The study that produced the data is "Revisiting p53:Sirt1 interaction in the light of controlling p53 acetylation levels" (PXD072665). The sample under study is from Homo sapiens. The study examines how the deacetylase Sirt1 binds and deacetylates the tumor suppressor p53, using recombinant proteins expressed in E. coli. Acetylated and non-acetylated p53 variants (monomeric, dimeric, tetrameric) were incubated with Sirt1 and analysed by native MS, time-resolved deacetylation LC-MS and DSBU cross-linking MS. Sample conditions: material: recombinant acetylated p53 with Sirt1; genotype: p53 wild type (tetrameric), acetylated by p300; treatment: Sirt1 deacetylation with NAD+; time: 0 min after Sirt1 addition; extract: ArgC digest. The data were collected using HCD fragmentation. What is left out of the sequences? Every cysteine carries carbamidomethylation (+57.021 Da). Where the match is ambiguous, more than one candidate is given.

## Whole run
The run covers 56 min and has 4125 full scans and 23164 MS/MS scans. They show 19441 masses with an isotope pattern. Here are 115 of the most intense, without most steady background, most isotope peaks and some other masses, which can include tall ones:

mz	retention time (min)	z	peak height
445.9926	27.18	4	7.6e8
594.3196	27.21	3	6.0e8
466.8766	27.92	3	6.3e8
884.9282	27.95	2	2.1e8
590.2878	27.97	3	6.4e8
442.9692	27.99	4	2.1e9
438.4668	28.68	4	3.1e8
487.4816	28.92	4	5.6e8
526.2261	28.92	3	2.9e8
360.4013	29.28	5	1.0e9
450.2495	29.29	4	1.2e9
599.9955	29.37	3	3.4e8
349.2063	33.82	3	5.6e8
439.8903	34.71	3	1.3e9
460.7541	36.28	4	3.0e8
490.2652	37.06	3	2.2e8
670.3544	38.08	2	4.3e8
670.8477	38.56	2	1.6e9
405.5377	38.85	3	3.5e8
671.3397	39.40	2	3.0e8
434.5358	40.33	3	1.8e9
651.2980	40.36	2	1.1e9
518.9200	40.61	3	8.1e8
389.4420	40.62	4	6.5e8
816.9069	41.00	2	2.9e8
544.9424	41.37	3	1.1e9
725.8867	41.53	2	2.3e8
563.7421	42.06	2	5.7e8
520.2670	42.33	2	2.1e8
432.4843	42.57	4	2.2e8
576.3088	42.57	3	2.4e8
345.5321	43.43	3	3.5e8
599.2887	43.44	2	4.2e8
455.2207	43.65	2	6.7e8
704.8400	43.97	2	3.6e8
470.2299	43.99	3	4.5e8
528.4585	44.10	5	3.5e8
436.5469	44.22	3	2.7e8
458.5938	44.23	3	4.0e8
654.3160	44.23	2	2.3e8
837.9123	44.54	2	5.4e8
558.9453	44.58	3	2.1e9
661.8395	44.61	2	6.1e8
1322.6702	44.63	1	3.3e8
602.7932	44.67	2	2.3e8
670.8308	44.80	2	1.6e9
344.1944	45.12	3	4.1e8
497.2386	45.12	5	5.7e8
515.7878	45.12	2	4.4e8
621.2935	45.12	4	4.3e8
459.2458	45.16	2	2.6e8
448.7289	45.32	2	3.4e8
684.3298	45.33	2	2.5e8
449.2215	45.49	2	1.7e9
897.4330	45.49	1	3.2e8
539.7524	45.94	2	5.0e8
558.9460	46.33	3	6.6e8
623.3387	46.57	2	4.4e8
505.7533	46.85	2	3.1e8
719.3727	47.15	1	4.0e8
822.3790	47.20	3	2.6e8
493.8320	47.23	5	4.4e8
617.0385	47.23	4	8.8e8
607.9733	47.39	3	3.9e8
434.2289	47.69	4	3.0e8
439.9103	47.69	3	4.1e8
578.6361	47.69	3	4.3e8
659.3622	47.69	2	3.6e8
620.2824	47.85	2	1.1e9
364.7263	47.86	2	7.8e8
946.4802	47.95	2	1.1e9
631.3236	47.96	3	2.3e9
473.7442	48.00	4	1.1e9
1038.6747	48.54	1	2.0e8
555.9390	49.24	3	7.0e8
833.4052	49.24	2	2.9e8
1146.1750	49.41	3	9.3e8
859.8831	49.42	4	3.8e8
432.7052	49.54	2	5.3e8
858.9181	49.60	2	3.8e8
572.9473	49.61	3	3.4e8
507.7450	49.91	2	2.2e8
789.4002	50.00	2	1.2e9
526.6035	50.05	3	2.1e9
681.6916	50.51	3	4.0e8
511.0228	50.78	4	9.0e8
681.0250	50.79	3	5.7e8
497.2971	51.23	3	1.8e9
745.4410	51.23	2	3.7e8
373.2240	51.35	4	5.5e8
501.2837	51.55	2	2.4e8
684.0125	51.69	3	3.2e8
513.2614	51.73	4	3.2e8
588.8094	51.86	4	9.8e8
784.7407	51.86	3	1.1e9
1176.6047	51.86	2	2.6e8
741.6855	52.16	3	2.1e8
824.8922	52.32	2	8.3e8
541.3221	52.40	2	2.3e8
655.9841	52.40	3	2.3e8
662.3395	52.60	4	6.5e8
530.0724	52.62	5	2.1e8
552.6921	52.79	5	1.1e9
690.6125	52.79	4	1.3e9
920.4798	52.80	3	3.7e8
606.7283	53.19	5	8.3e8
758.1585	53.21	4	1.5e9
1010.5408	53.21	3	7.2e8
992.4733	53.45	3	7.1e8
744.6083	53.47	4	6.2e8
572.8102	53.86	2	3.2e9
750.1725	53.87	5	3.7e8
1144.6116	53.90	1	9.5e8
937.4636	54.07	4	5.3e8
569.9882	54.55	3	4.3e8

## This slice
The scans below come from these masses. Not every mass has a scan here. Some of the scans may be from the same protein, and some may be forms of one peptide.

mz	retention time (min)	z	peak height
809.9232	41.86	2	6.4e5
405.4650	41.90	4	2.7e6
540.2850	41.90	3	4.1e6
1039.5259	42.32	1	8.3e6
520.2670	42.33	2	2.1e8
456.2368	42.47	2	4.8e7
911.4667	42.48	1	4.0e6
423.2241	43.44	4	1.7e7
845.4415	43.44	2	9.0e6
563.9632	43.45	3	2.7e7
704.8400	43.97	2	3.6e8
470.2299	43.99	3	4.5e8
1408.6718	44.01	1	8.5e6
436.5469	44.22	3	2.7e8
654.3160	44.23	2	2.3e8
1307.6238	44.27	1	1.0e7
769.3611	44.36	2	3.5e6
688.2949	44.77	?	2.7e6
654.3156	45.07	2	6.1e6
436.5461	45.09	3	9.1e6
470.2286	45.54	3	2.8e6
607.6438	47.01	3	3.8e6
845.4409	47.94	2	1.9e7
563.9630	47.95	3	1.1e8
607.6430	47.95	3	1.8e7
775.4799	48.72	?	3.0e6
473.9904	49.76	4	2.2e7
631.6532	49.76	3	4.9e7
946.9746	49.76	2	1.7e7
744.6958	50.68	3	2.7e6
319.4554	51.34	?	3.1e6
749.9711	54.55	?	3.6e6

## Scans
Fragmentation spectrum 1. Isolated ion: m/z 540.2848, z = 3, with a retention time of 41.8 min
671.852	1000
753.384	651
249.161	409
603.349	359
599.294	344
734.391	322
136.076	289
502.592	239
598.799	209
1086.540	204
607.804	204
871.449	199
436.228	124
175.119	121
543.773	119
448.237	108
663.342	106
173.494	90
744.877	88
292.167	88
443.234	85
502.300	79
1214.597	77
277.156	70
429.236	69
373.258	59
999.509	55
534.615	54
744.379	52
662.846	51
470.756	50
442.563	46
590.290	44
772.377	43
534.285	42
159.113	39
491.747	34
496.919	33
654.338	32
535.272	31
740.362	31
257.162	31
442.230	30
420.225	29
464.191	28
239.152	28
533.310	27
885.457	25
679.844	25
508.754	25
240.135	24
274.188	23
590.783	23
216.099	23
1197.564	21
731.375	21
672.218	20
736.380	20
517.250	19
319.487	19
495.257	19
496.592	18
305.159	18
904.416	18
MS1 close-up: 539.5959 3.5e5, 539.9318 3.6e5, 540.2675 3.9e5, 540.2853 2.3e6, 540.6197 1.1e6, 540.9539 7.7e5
Peaks accounted for: [(175.119, "y1"), (274.188, "y2"), (373.258, "y3"), (502.300, "y4"), (603.349, "y5"), (734.391, "y6"), (871.449, "y7"), (436.228, "y7 2+"), (999.509, "y8"), (1086.540, "y9"), (543.773, "y9 2+"), (1214.597, "y10"), (607.804, "y10 2+"), (671.852, "y11 2+"), (448.237, "y11 3+"), (753.384, "y12 2+"), (502.592, "y12 3+"), (277.156, "b2"), (533.310, "b4"), (885.457, "b7"), (443.234, "b7 2+"), (508.754, "b8 2+"), (257.162, "y2-NH3"), (491.747, "y8-NH3 2+"), (1197.564, "y10-NH3"), (598.799, "y10-H2O 2+"), (599.294, "y10-NH3 2+"), (662.846, "y11-H2O 2+"), (663.342, "y11-NH3 2+"), (744.379, "y12-H2O 2+"), (731.375, "b6-NH3"), (249.161, "a2"), (534.285, "parent-H2O 3+"), (534.615, "parent-NH3 3+"), (216.099, "int QS"), (292.167, "int YK"), (420.225, "int YKQ"), (429.236, "int TEVV"), (136.076, "immonium Y"), (744.877, "y12-H2O 2+ iso1")]
Peptide call: IYKQSQHMTEVVR
How sure: near certain, 99%
Alternative assignments: none found
Source protein: Cellular tumor antigen p53 (TP53, P04637)

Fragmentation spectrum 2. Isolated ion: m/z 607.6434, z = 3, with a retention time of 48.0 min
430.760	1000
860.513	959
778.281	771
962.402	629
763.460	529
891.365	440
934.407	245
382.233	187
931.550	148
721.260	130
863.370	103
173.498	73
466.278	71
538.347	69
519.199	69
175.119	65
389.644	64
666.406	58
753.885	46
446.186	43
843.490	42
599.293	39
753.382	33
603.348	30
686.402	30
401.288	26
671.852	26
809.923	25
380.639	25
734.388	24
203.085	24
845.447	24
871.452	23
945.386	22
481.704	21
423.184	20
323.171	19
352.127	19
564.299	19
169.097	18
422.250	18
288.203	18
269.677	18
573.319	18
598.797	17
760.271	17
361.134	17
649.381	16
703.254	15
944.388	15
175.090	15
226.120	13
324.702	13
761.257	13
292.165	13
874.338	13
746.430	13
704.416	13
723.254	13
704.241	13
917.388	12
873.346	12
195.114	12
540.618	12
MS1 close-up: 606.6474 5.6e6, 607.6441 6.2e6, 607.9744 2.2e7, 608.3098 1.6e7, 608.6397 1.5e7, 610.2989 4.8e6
Compared with scan 1, this peptide measures about 202.08 Da heavier. The peaks in common include scan 1's y1, y5, y6, y7, y11 2+ and y12 2+.
Peaks accounted for: [(175.119, "y1"), (603.348, "y5"), (734.388, "y6"), (871.452, "y7"), (671.852, "y11 2+"), (753.382, "y12 2+"), (809.923, "y13 2+"), (845.447, "y14 2+"), (203.085, "b2"), (598.797, "y10-H2O 2+"), (599.293, "y10-NH3 2+"), (175.090, "a2"), (753.885, "y12 2+ iso1")]
Peptide call: MAIYKQSQHMTEVVR
How sure: very likely, 90%
Alternative assignments: none found
Source protein: Cellular tumor antigen p53 (TP53, P04637)

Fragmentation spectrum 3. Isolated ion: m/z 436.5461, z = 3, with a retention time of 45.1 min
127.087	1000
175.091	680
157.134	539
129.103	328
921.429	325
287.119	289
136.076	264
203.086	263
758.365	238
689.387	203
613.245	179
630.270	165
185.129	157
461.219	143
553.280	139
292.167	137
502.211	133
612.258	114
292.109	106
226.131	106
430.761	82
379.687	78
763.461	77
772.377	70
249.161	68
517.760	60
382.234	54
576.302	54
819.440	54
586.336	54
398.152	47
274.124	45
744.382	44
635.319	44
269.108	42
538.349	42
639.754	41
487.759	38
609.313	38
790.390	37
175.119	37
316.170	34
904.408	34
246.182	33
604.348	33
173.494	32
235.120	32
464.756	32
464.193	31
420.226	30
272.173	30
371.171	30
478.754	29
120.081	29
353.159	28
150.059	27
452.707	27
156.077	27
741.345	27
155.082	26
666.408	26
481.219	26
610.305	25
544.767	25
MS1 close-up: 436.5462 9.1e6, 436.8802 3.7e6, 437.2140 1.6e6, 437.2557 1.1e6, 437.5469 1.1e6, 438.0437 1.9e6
Peaks accounted for: [(150.059, "y1"), (287.119, "y2"), (502.211, "y4"), (630.270, "y5"), (758.365, "y6"), (379.687, "y6 2+"), (921.429, "y7"), (461.219, "y7 2+"), (517.760, "y8 2+"), (553.280, "y9 2+"), (203.086, "b2"), (274.124, "b3"), (269.108, "y2-H2O"), (398.152, "y3-NH3"), (612.258, "y5-H2O"), (613.245, "y5-NH3"), (741.345, "y6-NH3"), (371.171, "y6-NH3 2+"), (904.408, "y7-NH3"), (452.707, "y7-NH3 2+"), (544.767, "y9-NH3 2+"), (175.091, "a2"), (157.134, "int AI-CO"), (185.129, "int AI"), (292.167, "int YK"), (316.170, "int MAI"), (353.159, "int SQH"), (420.226, "int YKQ"), (481.219, "int QSQH"), (136.076, "immonium Y")]
Peptide call: AMAIYKQSQHM
How sure: near certain, 99%
Alternative assignments: none found
Source protein: Cellular tumor antigen p53 (TP53, P04637)

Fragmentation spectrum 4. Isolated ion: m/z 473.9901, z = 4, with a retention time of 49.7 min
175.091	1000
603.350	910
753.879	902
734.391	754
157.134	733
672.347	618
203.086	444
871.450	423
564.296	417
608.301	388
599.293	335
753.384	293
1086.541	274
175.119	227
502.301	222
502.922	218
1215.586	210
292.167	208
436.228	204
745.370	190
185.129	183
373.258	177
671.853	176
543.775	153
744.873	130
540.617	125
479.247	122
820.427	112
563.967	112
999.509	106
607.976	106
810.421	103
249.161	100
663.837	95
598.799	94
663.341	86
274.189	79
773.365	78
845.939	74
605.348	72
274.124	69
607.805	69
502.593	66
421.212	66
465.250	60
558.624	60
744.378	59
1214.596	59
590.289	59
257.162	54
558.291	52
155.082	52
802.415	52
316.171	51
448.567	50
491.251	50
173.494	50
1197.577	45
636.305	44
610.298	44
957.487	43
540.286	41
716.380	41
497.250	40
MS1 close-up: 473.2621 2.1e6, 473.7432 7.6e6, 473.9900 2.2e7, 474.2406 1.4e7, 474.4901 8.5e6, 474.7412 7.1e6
Compared with scan 2, the neutral mass is about 72.02 Da heavier. Recurring here: that scan's y1, y5, y6 and y7. Moved by the same mass, divided by the ion's charge: scan 2's y13 2+ to 845.939 (y14 2+ here).
Peaks accounted for: [(175.119, "y1"), (274.189, "y2"), (373.258, "y3"), (502.301, "y4"), (603.350, "y5"), (734.391, "y6"), (871.450, "y7"), (436.228, "y7 2+"), (999.509, "y8"), (1086.541, "y9"), (543.775, "y9 2+"), (1215.586, "y10"), (608.301, "y10 2+"), (672.347, "y11 2+"), (448.567, "y11 3+"), (753.879, "y12 2+"), (502.922, "y12 3+"), (810.421, "y13 2+"), (540.617, "y13 3+"), (845.939, "y14 2+"), (564.296, "y14 3+"), (607.976, "y15 3+"), (203.086, "b2"), (274.124, "b3"), (257.162, "y2-NH3"), (716.380, "y6-H2O"), (491.251, "y8-H2O 2+"), (1197.577, "y10-H2O"), (599.293, "y10-H2O 2+"), (663.341, "y11-H2O 2+"), (663.837, "y11-NH3 2+"), (744.873, "y12-H2O 2+"), (745.370, "y12-NH3 2+"), (175.091, "a2"), (157.134, "int AI-CO"), (185.129, "int AI"), (292.167, "int YK"), (316.171, "int MAI"), (421.212, "int YKQ[Deamidated]")]
Peptide call: AMAIYKQ[Deamidated]SQHMTEVVR
How sure: very likely, 90%
Alternative assignments: none found
Source protein: Cellular tumor antigen p53 (TP53, P04637)

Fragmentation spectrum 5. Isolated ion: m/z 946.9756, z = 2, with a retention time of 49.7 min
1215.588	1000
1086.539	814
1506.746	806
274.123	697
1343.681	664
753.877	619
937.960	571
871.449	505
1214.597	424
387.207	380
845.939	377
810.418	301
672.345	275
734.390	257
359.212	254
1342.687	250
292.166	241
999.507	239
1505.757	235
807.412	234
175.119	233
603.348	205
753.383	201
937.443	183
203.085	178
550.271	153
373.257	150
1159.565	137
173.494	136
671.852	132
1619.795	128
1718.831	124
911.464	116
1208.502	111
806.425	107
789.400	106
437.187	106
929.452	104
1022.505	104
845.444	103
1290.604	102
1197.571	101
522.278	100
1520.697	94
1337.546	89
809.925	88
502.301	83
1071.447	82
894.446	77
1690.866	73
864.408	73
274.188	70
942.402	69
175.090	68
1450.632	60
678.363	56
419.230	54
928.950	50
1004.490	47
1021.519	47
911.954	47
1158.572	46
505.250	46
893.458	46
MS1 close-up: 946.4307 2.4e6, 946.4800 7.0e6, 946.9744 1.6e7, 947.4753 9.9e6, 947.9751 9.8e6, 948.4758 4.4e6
The same neutral mass as scan 4, in a different charge state and at about the same time. Shared peaks include that scan's y7, y8, y9, y10, y11 2+, y12 2+, y13 2+ and y14 2+.
Peaks accounted for: [(175.119, "y1"), (274.188, "y2"), (373.257, "y3"), (502.301, "y4"), (603.348, "y5"), (734.390, "y6"), (871.449, "y7"), (999.507, "y8"), (1086.539, "y9"), (1215.588, "y10"), (1343.681, "y11"), (672.345, "y11 2+"), (1506.746, "y12"), (753.877, "y12 2+"), (810.418, "y13 2+"), (1690.866, "y14"), (845.939, "y14 2+"), (911.464, "y15 2+"), (203.085, "b2"), (274.123, "b3"), (387.207, "b4"), (550.271, "b5"), (678.363, "b6"), (807.412, "b7"), (894.446, "b8"), (1022.505, "b9"), (1159.565, "b10"), (1290.604, "b11"), (1520.697, "b13"), (1718.831, "b15"), (1197.571, "y10-H2O"), (789.400, "b7-H2O"), (1004.490, "b9-H2O"), (175.090, "a2"), (359.212, "a4"), (522.278, "a5"), (937.960, "parent-H2O 2+"), (292.166, "int YK")]
Peptide call: AMAIYKQ[Deamidated]SQHMTEVVR
How sure: near certain, 99%
Alternative assignments: none found
Source protein: Cellular tumor antigen p53 (TP53, P04637)

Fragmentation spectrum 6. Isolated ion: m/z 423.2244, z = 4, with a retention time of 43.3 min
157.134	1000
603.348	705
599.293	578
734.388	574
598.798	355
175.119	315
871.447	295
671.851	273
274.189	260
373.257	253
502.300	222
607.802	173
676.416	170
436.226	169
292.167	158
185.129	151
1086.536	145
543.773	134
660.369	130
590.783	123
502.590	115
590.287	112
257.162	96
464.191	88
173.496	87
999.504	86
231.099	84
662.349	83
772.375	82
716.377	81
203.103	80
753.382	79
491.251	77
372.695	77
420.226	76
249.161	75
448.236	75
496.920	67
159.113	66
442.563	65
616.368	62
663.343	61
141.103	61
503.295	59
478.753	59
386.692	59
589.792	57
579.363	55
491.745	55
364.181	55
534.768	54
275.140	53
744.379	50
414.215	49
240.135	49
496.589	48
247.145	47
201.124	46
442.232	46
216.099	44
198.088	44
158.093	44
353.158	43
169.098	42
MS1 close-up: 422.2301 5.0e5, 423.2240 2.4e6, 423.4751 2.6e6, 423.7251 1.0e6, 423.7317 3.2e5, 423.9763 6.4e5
Against scan 1, this peptide measures about 71.04 Da heavier. Shared peaks include scan 1's y8, y9, y9 2+, y10 2+, y11 2+, y11 3+, y12 2+ and y12 3+. Shifted by that mass, divided by the ion's charge: scan 1's b7 2+ to 478.753 (b8 2+ here).
Peaks accounted for: [(175.119, "y1"), (274.189, "y2"), (373.257, "y3"), (502.300, "y4"), (603.348, "y5"), (734.388, "y6"), (871.447, "y7"), (436.226, "y7 2+"), (999.504, "y8"), (1086.536, "y9"), (543.773, "y9 2+"), (607.802, "y10 2+"), (671.851, "y11 2+"), (448.236, "y11 3+"), (753.382, "y12 2+"), (502.590, "y12 3+"), (185.129, "b2"), (478.753, "b8 2+"), (158.093, "y1-NH3"), (257.162, "y2-NH3"), (716.377, "y6-H2O"), (491.251, "y8-H2O 2+"), (491.745, "y8-NH3 2+"), (534.768, "y9-H2O 2+"), (598.798, "y10-H2O 2+"), (599.293, "y10-NH3 2+"), (663.343, "y11-NH3 2+"), (744.379, "y12-H2O 2+"), (157.134, "a2"), (198.088, "int QS-H2O"), (203.103, "int TE-CO"), (216.099, "int QS"), (231.099, "int TE"), (292.167, "int YK"), (353.158, "int SQH"), (420.226, "int YKQ")]
Peptide call: AIYKQSQHMTEVVR
How sure: near certain, 99%
Alternative assignments: none found
Source protein: Cellular tumor antigen p53 (TP53, P04637)

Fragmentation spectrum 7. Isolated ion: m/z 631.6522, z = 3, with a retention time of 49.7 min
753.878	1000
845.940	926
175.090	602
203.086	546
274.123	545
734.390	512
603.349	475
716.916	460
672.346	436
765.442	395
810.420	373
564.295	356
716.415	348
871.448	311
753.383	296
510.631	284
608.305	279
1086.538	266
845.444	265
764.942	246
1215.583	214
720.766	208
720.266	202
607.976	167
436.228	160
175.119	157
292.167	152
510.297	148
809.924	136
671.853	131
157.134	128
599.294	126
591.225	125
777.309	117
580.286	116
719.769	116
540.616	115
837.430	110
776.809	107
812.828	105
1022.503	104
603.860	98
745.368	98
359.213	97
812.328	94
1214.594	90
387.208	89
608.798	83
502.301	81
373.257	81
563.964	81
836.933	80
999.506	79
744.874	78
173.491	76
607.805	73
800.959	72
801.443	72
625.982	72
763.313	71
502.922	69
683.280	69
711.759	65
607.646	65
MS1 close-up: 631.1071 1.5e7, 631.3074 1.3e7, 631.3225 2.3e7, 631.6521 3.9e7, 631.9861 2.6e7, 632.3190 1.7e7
Same neutral mass as scan 5, in a different charge state and at about the same time. The peaks in common include scan 5's y7, y8, y9, y10, y11 2+, y12 2+, y13 2+ and y14 2+.
Peaks accounted for: [(175.119, "y1"), (373.257, "y3"), (502.301, "y4"), (603.349, "y5"), (734.390, "y6"), (871.448, "y7"), (436.228, "y7 2+"), (999.506, "y8"), (1086.538, "y9"), (1215.583, "y10"), (672.346, "y11 2+"), (753.878, "y12 2+"), (810.420, "y13 2+"), (540.616, "y13 3+"), (845.940, "y14 2+"), (564.295, "y14 3+"), (607.976, "y15 3+"), (203.086, "b2"), (274.123, "b3"), (387.208, "b4"), (1022.503, "b9"), (580.286, "b10 2+"), (599.294, "y10-H2O 2+"), (744.874, "y12-H2O 2+"), (745.368, "y12-NH3 2+"), (836.933, "y14-H2O 2+"), (837.430, "y14-NH3 2+"), (175.090, "a2"), (359.213, "a4"), (625.982, "parent-NH3 3+"), (292.167, "int YK")]
Peptide call: AMAIYKQ[Deamidated]SQHMTEVVR
How sure: very likely, 95%
Alternative assignments: none found
Source protein: Cellular tumor antigen p53 (TP53, P04637)

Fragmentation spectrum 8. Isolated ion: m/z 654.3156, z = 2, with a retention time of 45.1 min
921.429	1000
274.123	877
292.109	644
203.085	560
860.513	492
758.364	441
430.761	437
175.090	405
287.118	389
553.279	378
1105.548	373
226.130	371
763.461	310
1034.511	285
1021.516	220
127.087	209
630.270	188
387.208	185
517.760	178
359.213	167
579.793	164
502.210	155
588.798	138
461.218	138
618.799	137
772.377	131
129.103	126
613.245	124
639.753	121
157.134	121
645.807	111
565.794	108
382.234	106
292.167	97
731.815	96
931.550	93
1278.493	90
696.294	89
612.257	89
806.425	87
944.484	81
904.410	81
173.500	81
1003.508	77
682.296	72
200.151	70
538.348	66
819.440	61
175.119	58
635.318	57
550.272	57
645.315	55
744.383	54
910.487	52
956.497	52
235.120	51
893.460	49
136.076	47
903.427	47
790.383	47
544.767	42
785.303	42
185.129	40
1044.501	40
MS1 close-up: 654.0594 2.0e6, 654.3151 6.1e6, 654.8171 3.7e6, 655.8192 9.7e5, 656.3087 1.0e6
The same neutral mass as scan 3, at another charge and at about the same time. The peaks in common include scan 3's y2, y4, y5, y6, y7, y7 2+, y8 2+ and y9 2+.
Peaks accounted for: [(287.118, "y2"), (502.210, "y4"), (630.270, "y5"), (758.364, "y6"), (921.429, "y7"), (461.218, "y7 2+"), (1034.511, "y8"), (517.760, "y8 2+"), (1105.548, "y9"), (553.279, "y9 2+"), (618.799, "y10 2+"), (203.085, "b2"), (274.123, "b3"), (387.208, "b4"), (550.272, "b5"), (806.425, "b7"), (893.460, "b8"), (1021.516, "b9"), (579.793, "b10 2+"), (612.257, "y5-H2O"), (613.245, "y5-NH3"), (904.410, "y7-NH3"), (544.767, "y9-NH3 2+"), (1003.508, "b9-H2O"), (175.090, "a2"), (359.213, "a4"), (645.315, "parent-H2O 2+"), (645.807, "parent-NH3 2+"), (157.134, "int AI-CO"), (185.129, "int AI"), (292.167, "int YK"), (136.076, "immonium Y")]
Peptide call: AMAIYKQSQHM
How sure: near certain, 99%
Alternative assignments: none found
Source protein: Cellular tumor antigen p53 (TP53, P04637)

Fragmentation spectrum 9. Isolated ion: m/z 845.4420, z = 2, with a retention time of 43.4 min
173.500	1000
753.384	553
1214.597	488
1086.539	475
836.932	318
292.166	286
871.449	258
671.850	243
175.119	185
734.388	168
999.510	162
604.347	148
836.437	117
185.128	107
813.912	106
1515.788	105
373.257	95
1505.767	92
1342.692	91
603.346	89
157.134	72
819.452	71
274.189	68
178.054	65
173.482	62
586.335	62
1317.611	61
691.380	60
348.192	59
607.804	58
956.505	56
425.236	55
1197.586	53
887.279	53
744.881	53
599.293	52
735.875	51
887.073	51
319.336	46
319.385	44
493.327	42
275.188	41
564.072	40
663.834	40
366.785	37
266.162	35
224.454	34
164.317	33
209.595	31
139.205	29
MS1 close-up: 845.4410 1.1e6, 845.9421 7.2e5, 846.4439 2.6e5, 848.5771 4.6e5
The same neutral mass as scan 6, at another charge and at about the same time. Shared peaks include that scan's y5, y6, y7, y8, y9, y10 2+, y11 2+ and y12 2+.
Peaks accounted for: [(175.119, "y1"), (274.189, "y2"), (373.257, "y3"), (603.346, "y5"), (734.388, "y6"), (871.449, "y7"), (999.510, "y8"), (1086.539, "y9"), (1214.597, "y10"), (607.804, "y10 2+"), (1342.692, "y11"), (671.850, "y11 2+"), (1505.767, "y12"), (753.384, "y12 2+"), (185.128, "b2"), (348.192, "b3"), (604.347, "b5"), (691.380, "b6"), (956.505, "b8"), (1317.611, "b11"), (1515.788, "b13"), (1197.586, "y10-NH3"), (599.293, "y10-NH3 2+"), (744.881, "y12-NH3 2+"), (586.335, "b5-H2O"), (157.134, "a2"), (836.437, "parent-H2O 2+"), (836.932, "parent-NH3 2+"), (292.166, "int YK")]
Peptide call: AIYKQSQHMTEVVR
How sure: near certain, 99%
Alternative assignments: none found
Source protein: Cellular tumor antigen p53 (TP53, P04637)

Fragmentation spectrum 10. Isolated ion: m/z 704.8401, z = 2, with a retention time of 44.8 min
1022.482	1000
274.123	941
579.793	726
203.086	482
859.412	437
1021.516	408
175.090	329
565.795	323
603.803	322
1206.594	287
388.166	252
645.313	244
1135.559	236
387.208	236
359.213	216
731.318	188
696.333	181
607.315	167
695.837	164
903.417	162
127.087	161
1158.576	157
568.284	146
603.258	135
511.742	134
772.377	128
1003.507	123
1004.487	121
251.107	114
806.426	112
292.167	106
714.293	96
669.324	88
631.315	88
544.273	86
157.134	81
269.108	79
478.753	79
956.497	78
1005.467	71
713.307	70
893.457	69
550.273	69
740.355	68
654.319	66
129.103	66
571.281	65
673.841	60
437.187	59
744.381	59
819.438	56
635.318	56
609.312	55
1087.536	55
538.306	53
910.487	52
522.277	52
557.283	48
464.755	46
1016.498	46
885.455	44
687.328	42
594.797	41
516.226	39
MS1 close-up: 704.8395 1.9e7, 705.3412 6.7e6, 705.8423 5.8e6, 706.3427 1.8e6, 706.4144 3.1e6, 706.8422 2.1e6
Against scan 8, the neutral mass is about 101.05 Da heavier. The peaks in common include that scan's b2, b3, b4, b5, b7, b8, b9 and b10 2+. Moved by the same mass: scan 8's y2 to 388.166 (y3 here), y4 to 603.258 (y5 here), y5 to 731.318 (y6 here), y6 to 859.412 (y7 here), y7 to 1022.482 (y8 here).
Peaks accounted for: [(251.107, "y2"), (388.166, "y3"), (516.226, "y4"), (603.258, "y5"), (731.318, "y6"), (859.412, "y7"), (1022.482, "y8"), (511.742, "y8 2+"), (1135.559, "y9"), (568.284, "y9 2+"), (1206.594, "y10"), (603.803, "y10 2+"), (669.324, "y11 2+"), (203.086, "b2"), (274.123, "b3"), (387.208, "b4"), (550.273, "b5"), (806.426, "b7"), (893.457, "b8"), (1021.516, "b9"), (1158.576, "b10"), (579.793, "b10 2+"), (645.313, "b11 2+"), (713.307, "y6-H2O"), (714.293, "y6-NH3"), (594.797, "y10-H2O 2+"), (1003.507, "b9-H2O"), (1004.487, "b9-NH3"), (571.281, "b10-NH3 2+"), (175.090, "a2"), (359.213, "a4"), (522.277, "a5"), (695.837, "parent-H2O 2+"), (696.333, "parent-NH3 2+"), (269.108, "int HM"), (292.167, "int YK")]
Peptide call: AMAIYKQSQHMT
How sure: near certain, 99%
Alternative assignments: none found
Source protein: Cellular tumor antigen p53 (TP53, P04637)

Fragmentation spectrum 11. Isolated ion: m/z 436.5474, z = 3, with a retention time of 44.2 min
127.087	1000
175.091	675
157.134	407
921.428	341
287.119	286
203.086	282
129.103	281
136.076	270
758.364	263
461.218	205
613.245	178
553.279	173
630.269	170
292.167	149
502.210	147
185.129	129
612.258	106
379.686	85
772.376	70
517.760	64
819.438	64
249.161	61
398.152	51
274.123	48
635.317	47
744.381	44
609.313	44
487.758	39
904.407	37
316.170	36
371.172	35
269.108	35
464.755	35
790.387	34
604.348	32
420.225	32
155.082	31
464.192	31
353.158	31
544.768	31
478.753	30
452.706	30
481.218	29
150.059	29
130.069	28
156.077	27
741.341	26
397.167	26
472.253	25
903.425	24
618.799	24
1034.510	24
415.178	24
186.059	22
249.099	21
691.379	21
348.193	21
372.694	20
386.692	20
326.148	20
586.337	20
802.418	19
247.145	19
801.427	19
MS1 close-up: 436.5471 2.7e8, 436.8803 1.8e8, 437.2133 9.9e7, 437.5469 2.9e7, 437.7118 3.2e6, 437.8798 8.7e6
Same neutral mass as scan 8, at another charge. Recurring here: that scan's y5, y6, y7, y7 2+, y8, y8 2+, y9 2+ and y10 2+.
Peaks accounted for: [(150.059, "y1"), (287.119, "y2"), (415.178, "y3"), (502.210, "y4"), (630.269, "y5"), (758.364, "y6"), (379.686, "y6 2+"), (921.428, "y7"), (461.218, "y7 2+"), (1034.510, "y8"), (517.760, "y8 2+"), (553.279, "y9 2+"), (618.799, "y10 2+"), (203.086, "b2"), (274.123, "b3"), (269.108, "y2-H2O"), (397.167, "y3-H2O"), (398.152, "y3-NH3"), (612.258, "y5-H2O"), (613.245, "y5-NH3"), (741.341, "y6-NH3"), (371.172, "y6-NH3 2+"), (903.425, "y7-H2O"), (904.407, "y7-NH3"), (452.706, "y7-NH3 2+"), (544.768, "y9-NH3 2+"), (175.091, "a2"), (157.134, "int AI-CO"), (185.129, "int AI"), (292.167, "int YK"), (316.170, "int MAI"), (348.193, "int AIY"), (353.158, "int SQH"), (420.225, "int YKQ"), (472.253, "int KQSQ"), (481.218, "int QSQH"), (136.076, "immonium Y")]
Peptide call: AMAIYKQSQHM
How sure: near certain, 99%
Alternative assignments: none found
Source protein: Cellular tumor antigen p53 (TP53, P04637)

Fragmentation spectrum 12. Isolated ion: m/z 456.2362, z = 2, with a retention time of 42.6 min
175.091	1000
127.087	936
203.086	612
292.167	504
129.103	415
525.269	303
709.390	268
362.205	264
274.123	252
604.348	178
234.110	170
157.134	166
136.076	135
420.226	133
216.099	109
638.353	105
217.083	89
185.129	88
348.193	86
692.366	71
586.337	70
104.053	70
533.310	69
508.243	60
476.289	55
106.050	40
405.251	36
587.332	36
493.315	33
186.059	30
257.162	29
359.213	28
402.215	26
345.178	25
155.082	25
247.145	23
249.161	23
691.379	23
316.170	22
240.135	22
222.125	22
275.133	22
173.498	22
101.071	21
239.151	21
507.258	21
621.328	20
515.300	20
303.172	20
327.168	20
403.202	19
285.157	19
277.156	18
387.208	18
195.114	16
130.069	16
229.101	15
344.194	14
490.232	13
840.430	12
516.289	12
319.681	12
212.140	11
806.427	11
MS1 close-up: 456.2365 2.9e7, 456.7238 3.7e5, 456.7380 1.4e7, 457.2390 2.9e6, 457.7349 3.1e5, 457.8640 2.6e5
Relative to scan 3, the neutral mass is about 396.16 Da lighter. Shared peaks include that scan's b2 and b3. Moved by the same mass, divided by the ion's charge: that scan's y4 to 106.050 (y1 here), y5 to 234.110 (y2 here), y6 to 362.205 (y3 here), y7 to 525.269 (y4 here), y8 2+ to 319.681 (y5 2+ here).
Peaks accounted for: [(106.050, "y1"), (234.110, "y2"), (362.205, "y3"), (525.269, "y4"), (638.353, "y5"), (319.681, "y5 2+"), (709.390, "y6"), (840.430, "y7"), (203.086, "b2"), (274.123, "b3"), (387.208, "b4"), (806.427, "b7"), (216.099, "y2-H2O"), (217.083, "y2-NH3"), (344.194, "y3-H2O"), (345.178, "y3-NH3"), (507.258, "y4-H2O"), (508.243, "y4-NH3"), (621.328, "y5-NH3"), (691.379, "y6-H2O"), (692.366, "y6-NH3"), (175.091, "a2"), (359.213, "a4"), (157.134, "int AI-CO"), (185.129, "int AI"), (249.161, "int IY-CO"), (257.162, "int KQ"), (277.156, "int IY"), (292.167, "int YK"), (316.170, "int MAI"), (348.193, "int AIY"), (405.251, "int IYK"), (420.226, "int YKQ"), (476.289, "int AIYK"), (533.310, "int IYKQ"), (101.071, "immonium Q"), (104.053, "immonium M"), (136.076, "immonium Y")]
Peptide call: AMAIYKQS
How sure: near certain, 99%
Alternative assignments: none found
Source protein: Cellular tumor antigen p53 (TP53, P04637)

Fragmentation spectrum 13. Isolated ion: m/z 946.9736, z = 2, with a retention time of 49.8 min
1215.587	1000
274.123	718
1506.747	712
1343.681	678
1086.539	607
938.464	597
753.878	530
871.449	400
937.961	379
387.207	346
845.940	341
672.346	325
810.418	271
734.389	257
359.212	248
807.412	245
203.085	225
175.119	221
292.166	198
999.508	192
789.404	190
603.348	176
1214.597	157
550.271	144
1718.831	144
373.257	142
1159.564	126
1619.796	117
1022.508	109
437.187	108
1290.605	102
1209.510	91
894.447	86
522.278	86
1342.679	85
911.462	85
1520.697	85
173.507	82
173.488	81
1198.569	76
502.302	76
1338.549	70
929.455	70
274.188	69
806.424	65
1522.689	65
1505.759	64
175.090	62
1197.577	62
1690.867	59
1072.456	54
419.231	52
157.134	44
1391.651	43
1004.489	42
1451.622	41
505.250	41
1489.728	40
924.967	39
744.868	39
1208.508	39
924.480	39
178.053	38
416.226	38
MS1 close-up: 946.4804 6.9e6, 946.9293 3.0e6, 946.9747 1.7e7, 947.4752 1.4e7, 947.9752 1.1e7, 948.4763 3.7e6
Same neutral mass as scan 4, in a different charge state and at about the same time. The peaks in common include that scan's y7, y8, y9, y10, y11 2+, y12 2+, y13 2+ and y14 2+.
Peaks accounted for: [(175.119, "y1"), (274.188, "y2"), (373.257, "y3"), (502.302, "y4"), (603.348, "y5"), (734.389, "y6"), (871.449, "y7"), (999.508, "y8"), (1086.539, "y9"), (1215.587, "y10"), (1343.681, "y11"), (672.346, "y11 2+"), (1506.747, "y12"), (753.878, "y12 2+"), (810.418, "y13 2+"), (1690.867, "y14"), (845.940, "y14 2+"), (911.462, "y15 2+"), (203.085, "b2"), (274.123, "b3"), (387.207, "b4"), (550.271, "b5"), (807.412, "b7"), (894.447, "b8"), (1022.508, "b9"), (1159.564, "b10"), (1290.605, "b11"), (1391.651, "b12"), (1520.697, "b13"), (1718.831, "b15"), (1197.577, "y10-H2O"), (1198.569, "y10-NH3"), (1489.728, "y12-NH3"), (744.868, "y12-H2O 2+"), (789.404, "b7-H2O"), (1004.489, "b9-H2O"), (175.090, "a2"), (359.212, "a4"), (522.278, "a5"), (937.961, "parent-H2O 2+"), (938.464, "parent-NH3 2+"), (292.166, "int YK")]
Peptide call: AMAIYKQ[Deamidated]SQHMTEVVR
How sure: near certain, 99%
Alternative assignments: none found
Source protein: Cellular tumor antigen p53 (TP53, P04637)

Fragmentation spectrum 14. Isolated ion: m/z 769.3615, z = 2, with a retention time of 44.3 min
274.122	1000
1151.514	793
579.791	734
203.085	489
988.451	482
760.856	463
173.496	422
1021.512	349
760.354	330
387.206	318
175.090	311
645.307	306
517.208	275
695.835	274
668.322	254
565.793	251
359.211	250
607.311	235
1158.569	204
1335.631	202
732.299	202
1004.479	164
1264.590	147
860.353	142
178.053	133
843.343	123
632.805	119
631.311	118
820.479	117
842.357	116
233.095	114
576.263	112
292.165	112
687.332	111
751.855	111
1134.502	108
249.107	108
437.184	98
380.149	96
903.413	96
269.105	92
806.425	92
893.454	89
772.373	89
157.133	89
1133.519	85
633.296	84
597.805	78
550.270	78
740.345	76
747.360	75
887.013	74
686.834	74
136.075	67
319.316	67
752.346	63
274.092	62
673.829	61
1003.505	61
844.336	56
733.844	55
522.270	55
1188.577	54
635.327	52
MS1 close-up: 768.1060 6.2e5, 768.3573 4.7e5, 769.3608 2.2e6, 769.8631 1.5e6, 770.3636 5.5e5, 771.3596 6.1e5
Relative to scan 10, this peptide measures about 129.04 Da heavier. Recurring here: that scan's b4, b5, b7, b8, b9, b10, b10 2+ and b11 2+. Shifted by that mass: that scan's y2 to 380.149 (y3 here), y3 to 517.208 (y4 here), y5 to 732.299 (y6 here), y6 to 860.353 (y7 here), y7 to 988.451 (y8 here).
Peaks accounted for: [(249.107, "y2"), (380.149, "y3"), (517.208, "y4"), (732.299, "y6"), (860.353, "y7"), (988.451, "y8"), (1151.514, "y9"), (576.263, "y9 2+"), (1264.590, "y10"), (632.805, "y10 2+"), (1335.631, "y11"), (668.322, "y11 2+"), (733.844, "y12 2+"), (203.085, "b2"), (274.122, "b3"), (387.206, "b4"), (550.270, "b5"), (806.425, "b7"), (893.454, "b8"), (1021.512, "b9"), (1158.569, "b10"), (579.791, "b10 2+"), (645.307, "b11 2+"), (695.835, "b12 2+"), (1003.505, "b9-H2O"), (1004.479, "b9-NH3"), (686.834, "b12-H2O 2+"), (175.090, "a2"), (359.211, "a4"), (760.354, "parent-H2O 2+"), (760.856, "parent-NH3 2+"), (233.095, "int MT"), (269.105, "int HM"), (292.165, "int YK"), (136.075, "immonium Y"), (687.332, "b12-H2O 2+ iso1")]
Peptide call: AMAIYKQSQHMTE
How sure: near certain, 99%
Alternative assignments: none found
Source protein: Cellular tumor antigen p53 (TP53, P04637)

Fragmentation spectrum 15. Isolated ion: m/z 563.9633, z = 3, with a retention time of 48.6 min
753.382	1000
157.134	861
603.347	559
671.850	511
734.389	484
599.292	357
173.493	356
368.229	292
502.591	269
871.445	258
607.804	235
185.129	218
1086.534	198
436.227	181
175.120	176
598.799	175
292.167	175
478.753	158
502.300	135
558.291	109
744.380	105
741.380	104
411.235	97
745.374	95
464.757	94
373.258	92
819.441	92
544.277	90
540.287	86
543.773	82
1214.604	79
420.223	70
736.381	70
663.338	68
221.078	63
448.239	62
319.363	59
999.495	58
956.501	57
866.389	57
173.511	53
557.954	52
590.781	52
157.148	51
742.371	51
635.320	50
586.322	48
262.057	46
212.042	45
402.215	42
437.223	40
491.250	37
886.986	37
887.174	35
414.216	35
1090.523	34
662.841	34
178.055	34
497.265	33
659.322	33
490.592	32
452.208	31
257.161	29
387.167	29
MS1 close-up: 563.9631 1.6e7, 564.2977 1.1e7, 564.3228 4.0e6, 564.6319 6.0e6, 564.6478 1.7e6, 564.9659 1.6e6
Same neutral mass as scan 6, at another charge, but 5 min later. Shared peaks include that scan's y7 2+, y9, y9 2+, y10 2+, y11 2+, y11 3+, y12 2+ and y12 3+.
Peaks accounted for: [(175.120, "y1"), (373.258, "y3"), (502.300, "y4"), (603.347, "y5"), (734.389, "y6"), (871.445, "y7"), (436.227, "y7 2+"), (1086.534, "y9"), (543.773, "y9 2+"), (1214.604, "y10"), (607.804, "y10 2+"), (671.850, "y11 2+"), (448.239, "y11 3+"), (753.382, "y12 2+"), (502.591, "y12 3+"), (540.287, "y13 3+"), (185.129, "b2"), (819.441, "b7"), (956.501, "b8"), (478.753, "b8 2+"), (544.277, "b9 2+"), (659.322, "b11 2+"), (257.161, "y2-NH3"), (586.322, "y5-NH3"), (491.250, "y8-H2O 2+"), (598.799, "y10-H2O 2+"), (599.292, "y10-NH3 2+"), (662.841, "y11-H2O 2+"), (663.338, "y11-NH3 2+"), (744.380, "y12-H2O 2+"), (157.134, "a2"), (558.291, "parent-NH3 3+"), (292.167, "int YK"), (420.223, "int YKQ")]
Peptide call: AIYKQSQHMTEVVR
How sure: near certain, 99%
Alternative assignments: none found
Source protein: Cellular tumor antigen p53 (TP53, P04637)

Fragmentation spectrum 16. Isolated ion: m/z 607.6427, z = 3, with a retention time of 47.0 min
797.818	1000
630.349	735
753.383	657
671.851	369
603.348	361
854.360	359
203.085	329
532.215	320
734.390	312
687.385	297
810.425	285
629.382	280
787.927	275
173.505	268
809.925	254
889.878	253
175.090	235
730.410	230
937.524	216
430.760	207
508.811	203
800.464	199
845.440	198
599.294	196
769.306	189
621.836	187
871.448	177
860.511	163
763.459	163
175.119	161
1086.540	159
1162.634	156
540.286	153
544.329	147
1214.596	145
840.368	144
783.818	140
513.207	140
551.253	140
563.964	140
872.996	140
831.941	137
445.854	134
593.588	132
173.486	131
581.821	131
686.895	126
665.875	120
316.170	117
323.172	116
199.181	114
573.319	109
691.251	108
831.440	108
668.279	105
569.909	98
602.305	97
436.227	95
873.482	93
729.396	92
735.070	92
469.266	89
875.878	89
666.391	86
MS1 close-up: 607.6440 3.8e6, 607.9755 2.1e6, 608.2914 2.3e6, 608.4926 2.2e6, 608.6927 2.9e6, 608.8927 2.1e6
The same precursor as scan 2. Recurring here: that scan's y1, y5, y6, y7, y11 2+, y12 2+, y13 2+ and y14 2+.
Peaks accounted for: [(175.119, "y1"), (603.348, "y5"), (734.390, "y6"), (871.448, "y7"), (436.227, "y7 2+"), (1086.540, "y9"), (1214.596, "y10"), (671.851, "y11 2+"), (753.383, "y12 2+"), (809.925, "y13 2+"), (540.286, "y13 3+"), (845.440, "y14 2+"), (563.964, "y14 3+"), (203.085, "b2"), (316.170, "b3"), (599.294, "y10-NH3 2+"), (175.090, "a2"), (810.425, "y13 2+ iso1")]
Peptide call: MAIYKQSQHMTEVVR
How sure: near certain, 99%
Alternative assignments: none found
Source protein: Cellular tumor antigen p53 (TP53, P04637)

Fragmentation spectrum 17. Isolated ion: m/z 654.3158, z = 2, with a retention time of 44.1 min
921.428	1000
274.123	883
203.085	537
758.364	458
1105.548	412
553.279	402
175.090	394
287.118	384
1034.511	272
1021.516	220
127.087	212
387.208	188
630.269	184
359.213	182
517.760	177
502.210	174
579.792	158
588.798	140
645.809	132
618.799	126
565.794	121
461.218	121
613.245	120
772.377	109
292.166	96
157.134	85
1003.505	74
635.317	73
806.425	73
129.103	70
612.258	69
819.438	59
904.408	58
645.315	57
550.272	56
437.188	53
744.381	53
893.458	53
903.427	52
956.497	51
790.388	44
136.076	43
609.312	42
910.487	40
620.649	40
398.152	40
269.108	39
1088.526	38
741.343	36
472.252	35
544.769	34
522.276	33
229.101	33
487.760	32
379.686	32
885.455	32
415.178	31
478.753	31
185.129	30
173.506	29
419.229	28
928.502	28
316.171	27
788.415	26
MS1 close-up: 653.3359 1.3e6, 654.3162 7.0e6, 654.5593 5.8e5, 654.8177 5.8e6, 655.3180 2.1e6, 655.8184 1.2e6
The same precursor as scan 8. The peaks in common include scan 8's y6, y7, y7 2+, y8, y8 2+, y9, y9 2+ and y10 2+.
Peaks accounted for: [(287.118, "y2"), (415.178, "y3"), (502.210, "y4"), (630.269, "y5"), (758.364, "y6"), (379.686, "y6 2+"), (921.428, "y7"), (461.218, "y7 2+"), (1034.511, "y8"), (517.760, "y8 2+"), (1105.548, "y9"), (553.279, "y9 2+"), (618.799, "y10 2+"), (203.085, "b2"), (274.123, "b3"), (387.208, "b4"), (550.272, "b5"), (806.425, "b7"), (893.458, "b8"), (1021.516, "b9"), (579.792, "b10 2+"), (269.108, "y2-H2O"), (398.152, "y3-NH3"), (612.258, "y5-H2O"), (613.245, "y5-NH3"), (741.343, "y6-NH3"), (904.408, "y7-NH3"), (1088.526, "y9-NH3"), (544.769, "y9-NH3 2+"), (788.415, "b7-H2O"), (1003.505, "b9-H2O"), (175.090, "a2"), (359.213, "a4"), (522.276, "a5"), (645.315, "parent-H2O 2+"), (645.809, "parent-NH3 2+"), (157.134, "int AI-CO"), (185.129, "int AI"), (292.166, "int YK"), (316.171, "int MAI"), (472.252, "int KQSQ"), (136.076, "immonium Y")]
Peptide call: AMAIYKQSQHM
How sure: near certain, 99%
Alternative assignments: none found
Source protein: Cellular tumor antigen p53 (TP53, P04637)

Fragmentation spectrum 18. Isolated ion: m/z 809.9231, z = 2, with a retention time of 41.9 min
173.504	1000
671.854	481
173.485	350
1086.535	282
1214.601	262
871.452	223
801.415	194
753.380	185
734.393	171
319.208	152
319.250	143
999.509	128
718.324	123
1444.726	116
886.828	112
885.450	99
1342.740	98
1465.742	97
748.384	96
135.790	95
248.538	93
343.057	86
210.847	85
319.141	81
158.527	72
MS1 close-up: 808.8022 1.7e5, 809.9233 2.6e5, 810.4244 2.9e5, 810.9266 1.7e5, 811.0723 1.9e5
The same neutral mass as scan 1, in a different charge state and at about the same time. Recurring here: that scan's b7, y6, y7, y8, y9, y10, y11 2+ and y12 2+.
Peaks accounted for: [(734.393, "y6"), (871.452, "y7"), (999.509, "y8"), (1086.535, "y9"), (1214.601, "y10"), (671.854, "y11 2+"), (753.380, "y12 2+"), (748.384, "b6"), (885.450, "b7"), (1444.726, "b12"), (801.415, "parent-NH3 2+")]
Peptide call: IYKQSQHMTEVVR
How sure: near certain, 99%
Alternative assignments: none found
Source protein: Cellular tumor antigen p53 (TP53, P04637)

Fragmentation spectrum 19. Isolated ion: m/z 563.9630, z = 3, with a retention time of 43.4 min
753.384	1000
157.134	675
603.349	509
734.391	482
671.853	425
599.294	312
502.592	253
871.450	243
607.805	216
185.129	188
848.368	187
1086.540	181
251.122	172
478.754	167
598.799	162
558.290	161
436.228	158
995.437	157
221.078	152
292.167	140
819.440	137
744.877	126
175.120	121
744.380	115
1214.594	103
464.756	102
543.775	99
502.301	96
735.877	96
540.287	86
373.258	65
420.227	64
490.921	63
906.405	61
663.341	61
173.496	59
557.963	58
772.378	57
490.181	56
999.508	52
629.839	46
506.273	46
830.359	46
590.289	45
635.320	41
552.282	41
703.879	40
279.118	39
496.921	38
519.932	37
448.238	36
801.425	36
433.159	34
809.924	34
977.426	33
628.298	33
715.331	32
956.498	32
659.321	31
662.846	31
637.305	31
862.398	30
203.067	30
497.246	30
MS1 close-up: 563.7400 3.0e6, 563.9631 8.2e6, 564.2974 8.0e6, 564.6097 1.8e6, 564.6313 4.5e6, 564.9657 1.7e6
Same precursor as scan 15, but 5 min earlier. Shared peaks include scan 15's y9 2+, y10, y10 2+, y11 2+, y11 3+, y12 2+, y12 3+ and y13 3+.
Peaks accounted for: [(175.120, "y1"), (373.258, "y3"), (502.301, "y4"), (603.349, "y5"), (734.391, "y6"), (871.450, "y7"), (436.228, "y7 2+"), (999.508, "y8"), (1086.540, "y9"), (543.775, "y9 2+"), (1214.594, "y10"), (607.805, "y10 2+"), (671.853, "y11 2+"), (448.238, "y11 3+"), (753.384, "y12 2+"), (502.592, "y12 3+"), (809.924, "y13 2+"), (540.287, "y13 3+"), (185.129, "b2"), (819.440, "b7"), (956.498, "b8"), (478.754, "b8 2+"), (659.321, "b11 2+"), (598.799, "y10-H2O 2+"), (599.294, "y10-NH3 2+"), (662.846, "y11-H2O 2+"), (663.341, "y11-NH3 2+"), (744.380, "y12-H2O 2+"), (744.877, "y12-NH3 2+"), (801.425, "b7-H2O"), (157.134, "a2"), (557.963, "parent-H2O 3+"), (558.290, "parent-NH3 3+"), (292.167, "int YK"), (420.227, "int YKQ")]
Peptide call: AIYKQSQHMTEVVR
How sure: near certain, 99%
Alternative assignments: none found
Source protein: Cellular tumor antigen p53 (TP53, P04637)

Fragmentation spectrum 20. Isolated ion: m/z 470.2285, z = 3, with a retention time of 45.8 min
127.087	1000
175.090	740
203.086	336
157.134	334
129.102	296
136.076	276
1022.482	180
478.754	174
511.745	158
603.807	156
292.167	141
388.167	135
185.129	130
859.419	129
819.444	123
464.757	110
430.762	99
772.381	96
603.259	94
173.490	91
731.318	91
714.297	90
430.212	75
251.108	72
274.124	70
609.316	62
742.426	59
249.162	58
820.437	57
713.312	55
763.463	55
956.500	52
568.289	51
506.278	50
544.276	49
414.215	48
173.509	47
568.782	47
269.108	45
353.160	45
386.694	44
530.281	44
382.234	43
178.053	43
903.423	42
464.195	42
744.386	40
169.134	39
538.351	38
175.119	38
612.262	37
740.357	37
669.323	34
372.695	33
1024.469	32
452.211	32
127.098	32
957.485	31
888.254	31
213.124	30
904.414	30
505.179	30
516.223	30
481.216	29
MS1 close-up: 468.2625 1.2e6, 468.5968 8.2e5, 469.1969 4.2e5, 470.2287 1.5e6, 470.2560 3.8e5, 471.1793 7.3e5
The same neutral mass as scan 10, at another charge. The peaks in common include scan 10's y5, y6, y7, y8, y8 2+, y9 2+, y10 2+ and y11 2+.
Peaks accounted for: [(251.108, "y2"), (388.167, "y3"), (516.223, "y4"), (603.259, "y5"), (731.318, "y6"), (859.419, "y7"), (430.212, "y7 2+"), (1022.482, "y8"), (511.745, "y8 2+"), (568.289, "y9 2+"), (603.807, "y10 2+"), (669.323, "y11 2+"), (203.086, "b2"), (274.124, "b3"), (713.312, "y6-H2O"), (714.297, "y6-NH3"), (175.090, "a2"), (157.134, "int AI-CO"), (185.129, "int AI"), (269.108, "int HM"), (292.167, "int YK"), (353.160, "int SQH"), (481.216, "int QSQH"), (136.076, "immonium Y")]
Peptide call: AMAIYKQSQHMT
How sure: near certain, 99%
Alternative assignments: none found
Source protein: Cellular tumor antigen p53 (TP53, P04637)

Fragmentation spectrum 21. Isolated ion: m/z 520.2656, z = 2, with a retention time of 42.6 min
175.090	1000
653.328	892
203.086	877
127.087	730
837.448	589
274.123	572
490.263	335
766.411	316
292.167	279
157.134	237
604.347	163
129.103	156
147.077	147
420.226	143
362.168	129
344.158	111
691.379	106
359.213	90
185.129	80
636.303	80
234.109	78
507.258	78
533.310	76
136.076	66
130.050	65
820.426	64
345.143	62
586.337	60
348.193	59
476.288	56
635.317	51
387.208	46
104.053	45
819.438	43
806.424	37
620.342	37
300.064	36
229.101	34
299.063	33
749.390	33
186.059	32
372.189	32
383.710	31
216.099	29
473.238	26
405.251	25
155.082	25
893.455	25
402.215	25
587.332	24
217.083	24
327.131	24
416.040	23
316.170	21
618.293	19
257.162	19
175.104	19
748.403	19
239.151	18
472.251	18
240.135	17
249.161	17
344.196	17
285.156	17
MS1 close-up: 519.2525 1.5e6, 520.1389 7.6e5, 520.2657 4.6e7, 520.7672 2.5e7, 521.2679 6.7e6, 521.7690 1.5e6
Relative to scan 12, this peptide measures about 128.06 Da heavier. The peaks in common include that scan's b2, b3, b4 and b7. Shifted by that mass: that scan's y1 to 234.109 (y2 here), y2 to 362.168 (y3 here), y3 to 490.263 (y4 here), y4 to 653.328 (y5 here), y5 to 766.411 (y6 here).
Peaks accounted for: [(147.077, "y1"), (234.109, "y2"), (362.168, "y3"), (490.263, "y4"), (653.328, "y5"), (766.411, "y6"), (383.710, "y6 2+"), (837.448, "y7"), (203.086, "b2"), (274.123, "b3"), (387.208, "b4"), (806.424, "b7"), (893.455, "b8"), (130.050, "y1-NH3"), (216.099, "y2-H2O"), (217.083, "y2-NH3"), (344.158, "y3-H2O"), (345.143, "y3-NH3"), (472.251, "y4-H2O"), (473.238, "y4-NH3"), (635.317, "y5-H2O"), (636.303, "y5-NH3"), (748.403, "y6-H2O"), (749.390, "y6-NH3"), (819.438, "y7-H2O"), (820.426, "y7-NH3"), (175.090, "a2"), (359.213, "a4"), (157.134, "int AI-CO"), (185.129, "int AI"), (257.162, "int KQ"), (292.167, "int YK"), (316.170, "int MAI"), (344.196, "int KQS"), (348.193, "int AIY"), (405.251, "int IYK"), (420.226, "int YKQ"), (476.288, "int AIYK"), (507.258, "int YKQS"), (533.310, "int IYKQ"), (104.053, "immonium M"), (136.076, "immonium Y")]
Peptide call: AMAIYKQSQ
How sure: near certain, 99%
Alternative assignments: none found
Source protein: Cellular tumor antigen p53 (TP53, P04637)

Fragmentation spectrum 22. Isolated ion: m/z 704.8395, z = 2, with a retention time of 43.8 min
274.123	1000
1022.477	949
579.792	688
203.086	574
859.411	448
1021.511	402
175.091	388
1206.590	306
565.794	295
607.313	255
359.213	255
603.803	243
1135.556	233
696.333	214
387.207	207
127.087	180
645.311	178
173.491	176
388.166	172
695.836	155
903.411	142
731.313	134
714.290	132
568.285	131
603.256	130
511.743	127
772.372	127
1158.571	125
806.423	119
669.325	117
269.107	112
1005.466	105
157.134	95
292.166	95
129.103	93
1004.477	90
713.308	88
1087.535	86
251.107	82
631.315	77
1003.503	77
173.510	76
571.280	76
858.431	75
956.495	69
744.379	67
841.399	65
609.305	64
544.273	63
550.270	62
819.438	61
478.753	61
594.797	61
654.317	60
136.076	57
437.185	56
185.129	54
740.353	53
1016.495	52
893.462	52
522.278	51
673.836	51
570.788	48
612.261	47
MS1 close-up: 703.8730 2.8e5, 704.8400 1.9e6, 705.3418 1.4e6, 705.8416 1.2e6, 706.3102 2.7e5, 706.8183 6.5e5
Same neutral mass as scan 20, in a different charge state, but 2 min earlier. Shared peaks include scan 20's y5, y6, y7, y8, y8 2+, y9 2+, y10 2+ and y11 2+.
Peaks accounted for: [(251.107, "y2"), (388.166, "y3"), (603.256, "y5"), (731.313, "y6"), (859.411, "y7"), (1022.477, "y8"), (511.743, "y8 2+"), (1135.556, "y9"), (568.285, "y9 2+"), (1206.590, "y10"), (603.803, "y10 2+"), (669.325, "y11 2+"), (203.086, "b2"), (274.123, "b3"), (387.207, "b4"), (550.270, "b5"), (806.423, "b7"), (893.462, "b8"), (1021.511, "b9"), (1158.571, "b10"), (579.792, "b10 2+"), (645.311, "b11 2+"), (713.308, "y6-H2O"), (714.290, "y6-NH3"), (841.399, "y7-H2O"), (594.797, "y10-H2O 2+"), (1003.503, "b9-H2O"), (570.788, "b10-H2O 2+"), (571.280, "b10-NH3 2+"), (175.091, "a2"), (359.213, "a4"), (522.278, "a5"), (695.836, "parent-H2O 2+"), (696.333, "parent-NH3 2+"), (157.134, "int AI-CO"), (185.129, "int AI"), (269.107, "int HM"), (292.166, "int YK"), (136.076, "immonium Y")]
Peptide call: AMAIYKQSQHMT
How sure: near certain, 99%
Alternative assignments: none found
Source protein: Cellular tumor antigen p53 (TP53, P04637)

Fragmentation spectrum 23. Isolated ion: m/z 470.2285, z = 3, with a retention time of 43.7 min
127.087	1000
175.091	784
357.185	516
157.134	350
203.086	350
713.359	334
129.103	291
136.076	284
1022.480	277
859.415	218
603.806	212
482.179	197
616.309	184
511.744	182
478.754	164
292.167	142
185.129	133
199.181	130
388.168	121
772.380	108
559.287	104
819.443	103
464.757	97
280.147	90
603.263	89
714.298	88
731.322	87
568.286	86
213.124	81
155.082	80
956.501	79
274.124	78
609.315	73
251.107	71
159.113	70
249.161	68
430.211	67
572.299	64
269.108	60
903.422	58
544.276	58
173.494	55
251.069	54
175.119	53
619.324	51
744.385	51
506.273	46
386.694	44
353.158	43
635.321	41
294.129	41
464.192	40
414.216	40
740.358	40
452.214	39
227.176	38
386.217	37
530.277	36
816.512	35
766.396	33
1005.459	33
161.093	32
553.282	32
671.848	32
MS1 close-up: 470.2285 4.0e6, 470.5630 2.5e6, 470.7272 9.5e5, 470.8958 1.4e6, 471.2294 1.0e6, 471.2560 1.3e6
The same precursor as scan 20, but 2 min earlier. Shared peaks include that scan's y5, y6, y7, y7 2+, y8, y8 2+, y9 2+ and y10 2+.
Peaks accounted for: [(251.107, "y2"), (388.168, "y3"), (603.263, "y5"), (731.322, "y6"), (859.415, "y7"), (430.211, "y7 2+"), (1022.480, "y8"), (511.744, "y8 2+"), (568.286, "y9 2+"), (603.806, "y10 2+"), (203.086, "b2"), (274.124, "b3"), (714.298, "y6-NH3"), (1005.459, "y8-NH3"), (175.091, "a2"), (353.158, "int SQH"), (136.076, "immonium Y")]
Peptide call: AMAIYKQSQHMT
How sure: near certain, 99%
Alternative assignments: none found
Source protein: Cellular tumor antigen p53 (TP53, P04637)

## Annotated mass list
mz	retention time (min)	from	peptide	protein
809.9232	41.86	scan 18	IYKQSQHMTEVVR	TP53
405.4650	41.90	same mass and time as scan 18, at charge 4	IYKQSQHMTEVVR	TP53
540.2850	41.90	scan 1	IYKQSQHMTEVVR	TP53
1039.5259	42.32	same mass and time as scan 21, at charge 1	AMAIYKQSQ	TP53
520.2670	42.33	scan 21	AMAIYKQSQ	TP53
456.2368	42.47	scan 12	AMAIYKQS	TP53
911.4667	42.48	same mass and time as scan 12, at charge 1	AMAIYKQS	TP53
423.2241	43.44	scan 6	AIYKQSQHMTEVVR	TP53
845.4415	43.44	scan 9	AIYKQSQHMTEVVR	TP53
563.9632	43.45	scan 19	AIYKQSQHMTEVVR	TP53
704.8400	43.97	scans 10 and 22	AMAIYKQSQHMT	TP53
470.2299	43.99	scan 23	AMAIYKQSQHMT	TP53
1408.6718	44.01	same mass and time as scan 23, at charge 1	AMAIYKQSQHMT	TP53
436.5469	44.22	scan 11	AMAIYKQSQHM	TP53
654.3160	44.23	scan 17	AMAIYKQSQHM	TP53
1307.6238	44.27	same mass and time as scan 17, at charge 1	AMAIYKQSQHM	TP53
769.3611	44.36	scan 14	AMAIYKQSQHMTE	TP53
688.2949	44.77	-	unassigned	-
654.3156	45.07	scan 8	AMAIYKQSQHM	TP53
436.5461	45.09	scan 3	AMAIYKQSQHM	TP53
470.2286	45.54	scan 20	AMAIYKQSQHMT	TP53
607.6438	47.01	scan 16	MAIYKQSQHMTEVVR	TP53
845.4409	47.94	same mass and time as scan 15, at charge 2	AIYKQSQHMTEVVR	TP53
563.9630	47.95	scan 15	AIYKQSQHMTEVVR	TP53
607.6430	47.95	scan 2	MAIYKQSQHMTEVVR	TP53
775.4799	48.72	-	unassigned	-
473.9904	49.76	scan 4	AMAIYKQ[Deamidated]SQHMTEVVR	TP53
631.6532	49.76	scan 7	AMAIYKQ[Deamidated]SQHMTEVVR	TP53
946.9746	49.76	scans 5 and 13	AMAIYKQ[Deamidated]SQHMTEVVR	TP53
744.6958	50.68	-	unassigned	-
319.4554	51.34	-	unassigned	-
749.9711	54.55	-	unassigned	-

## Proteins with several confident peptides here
- Scans 1, 2, 3, 4, 5, 6, 7, 8, 9, 10, 11, 12, 13, 14, 15, 16, 17, 18, 19, 20, 21, 22 and 23: 9 peptides of Cellular tumor antigen p53 (TP53, P04637). These scans cover residues 159-174 of its 393 residues.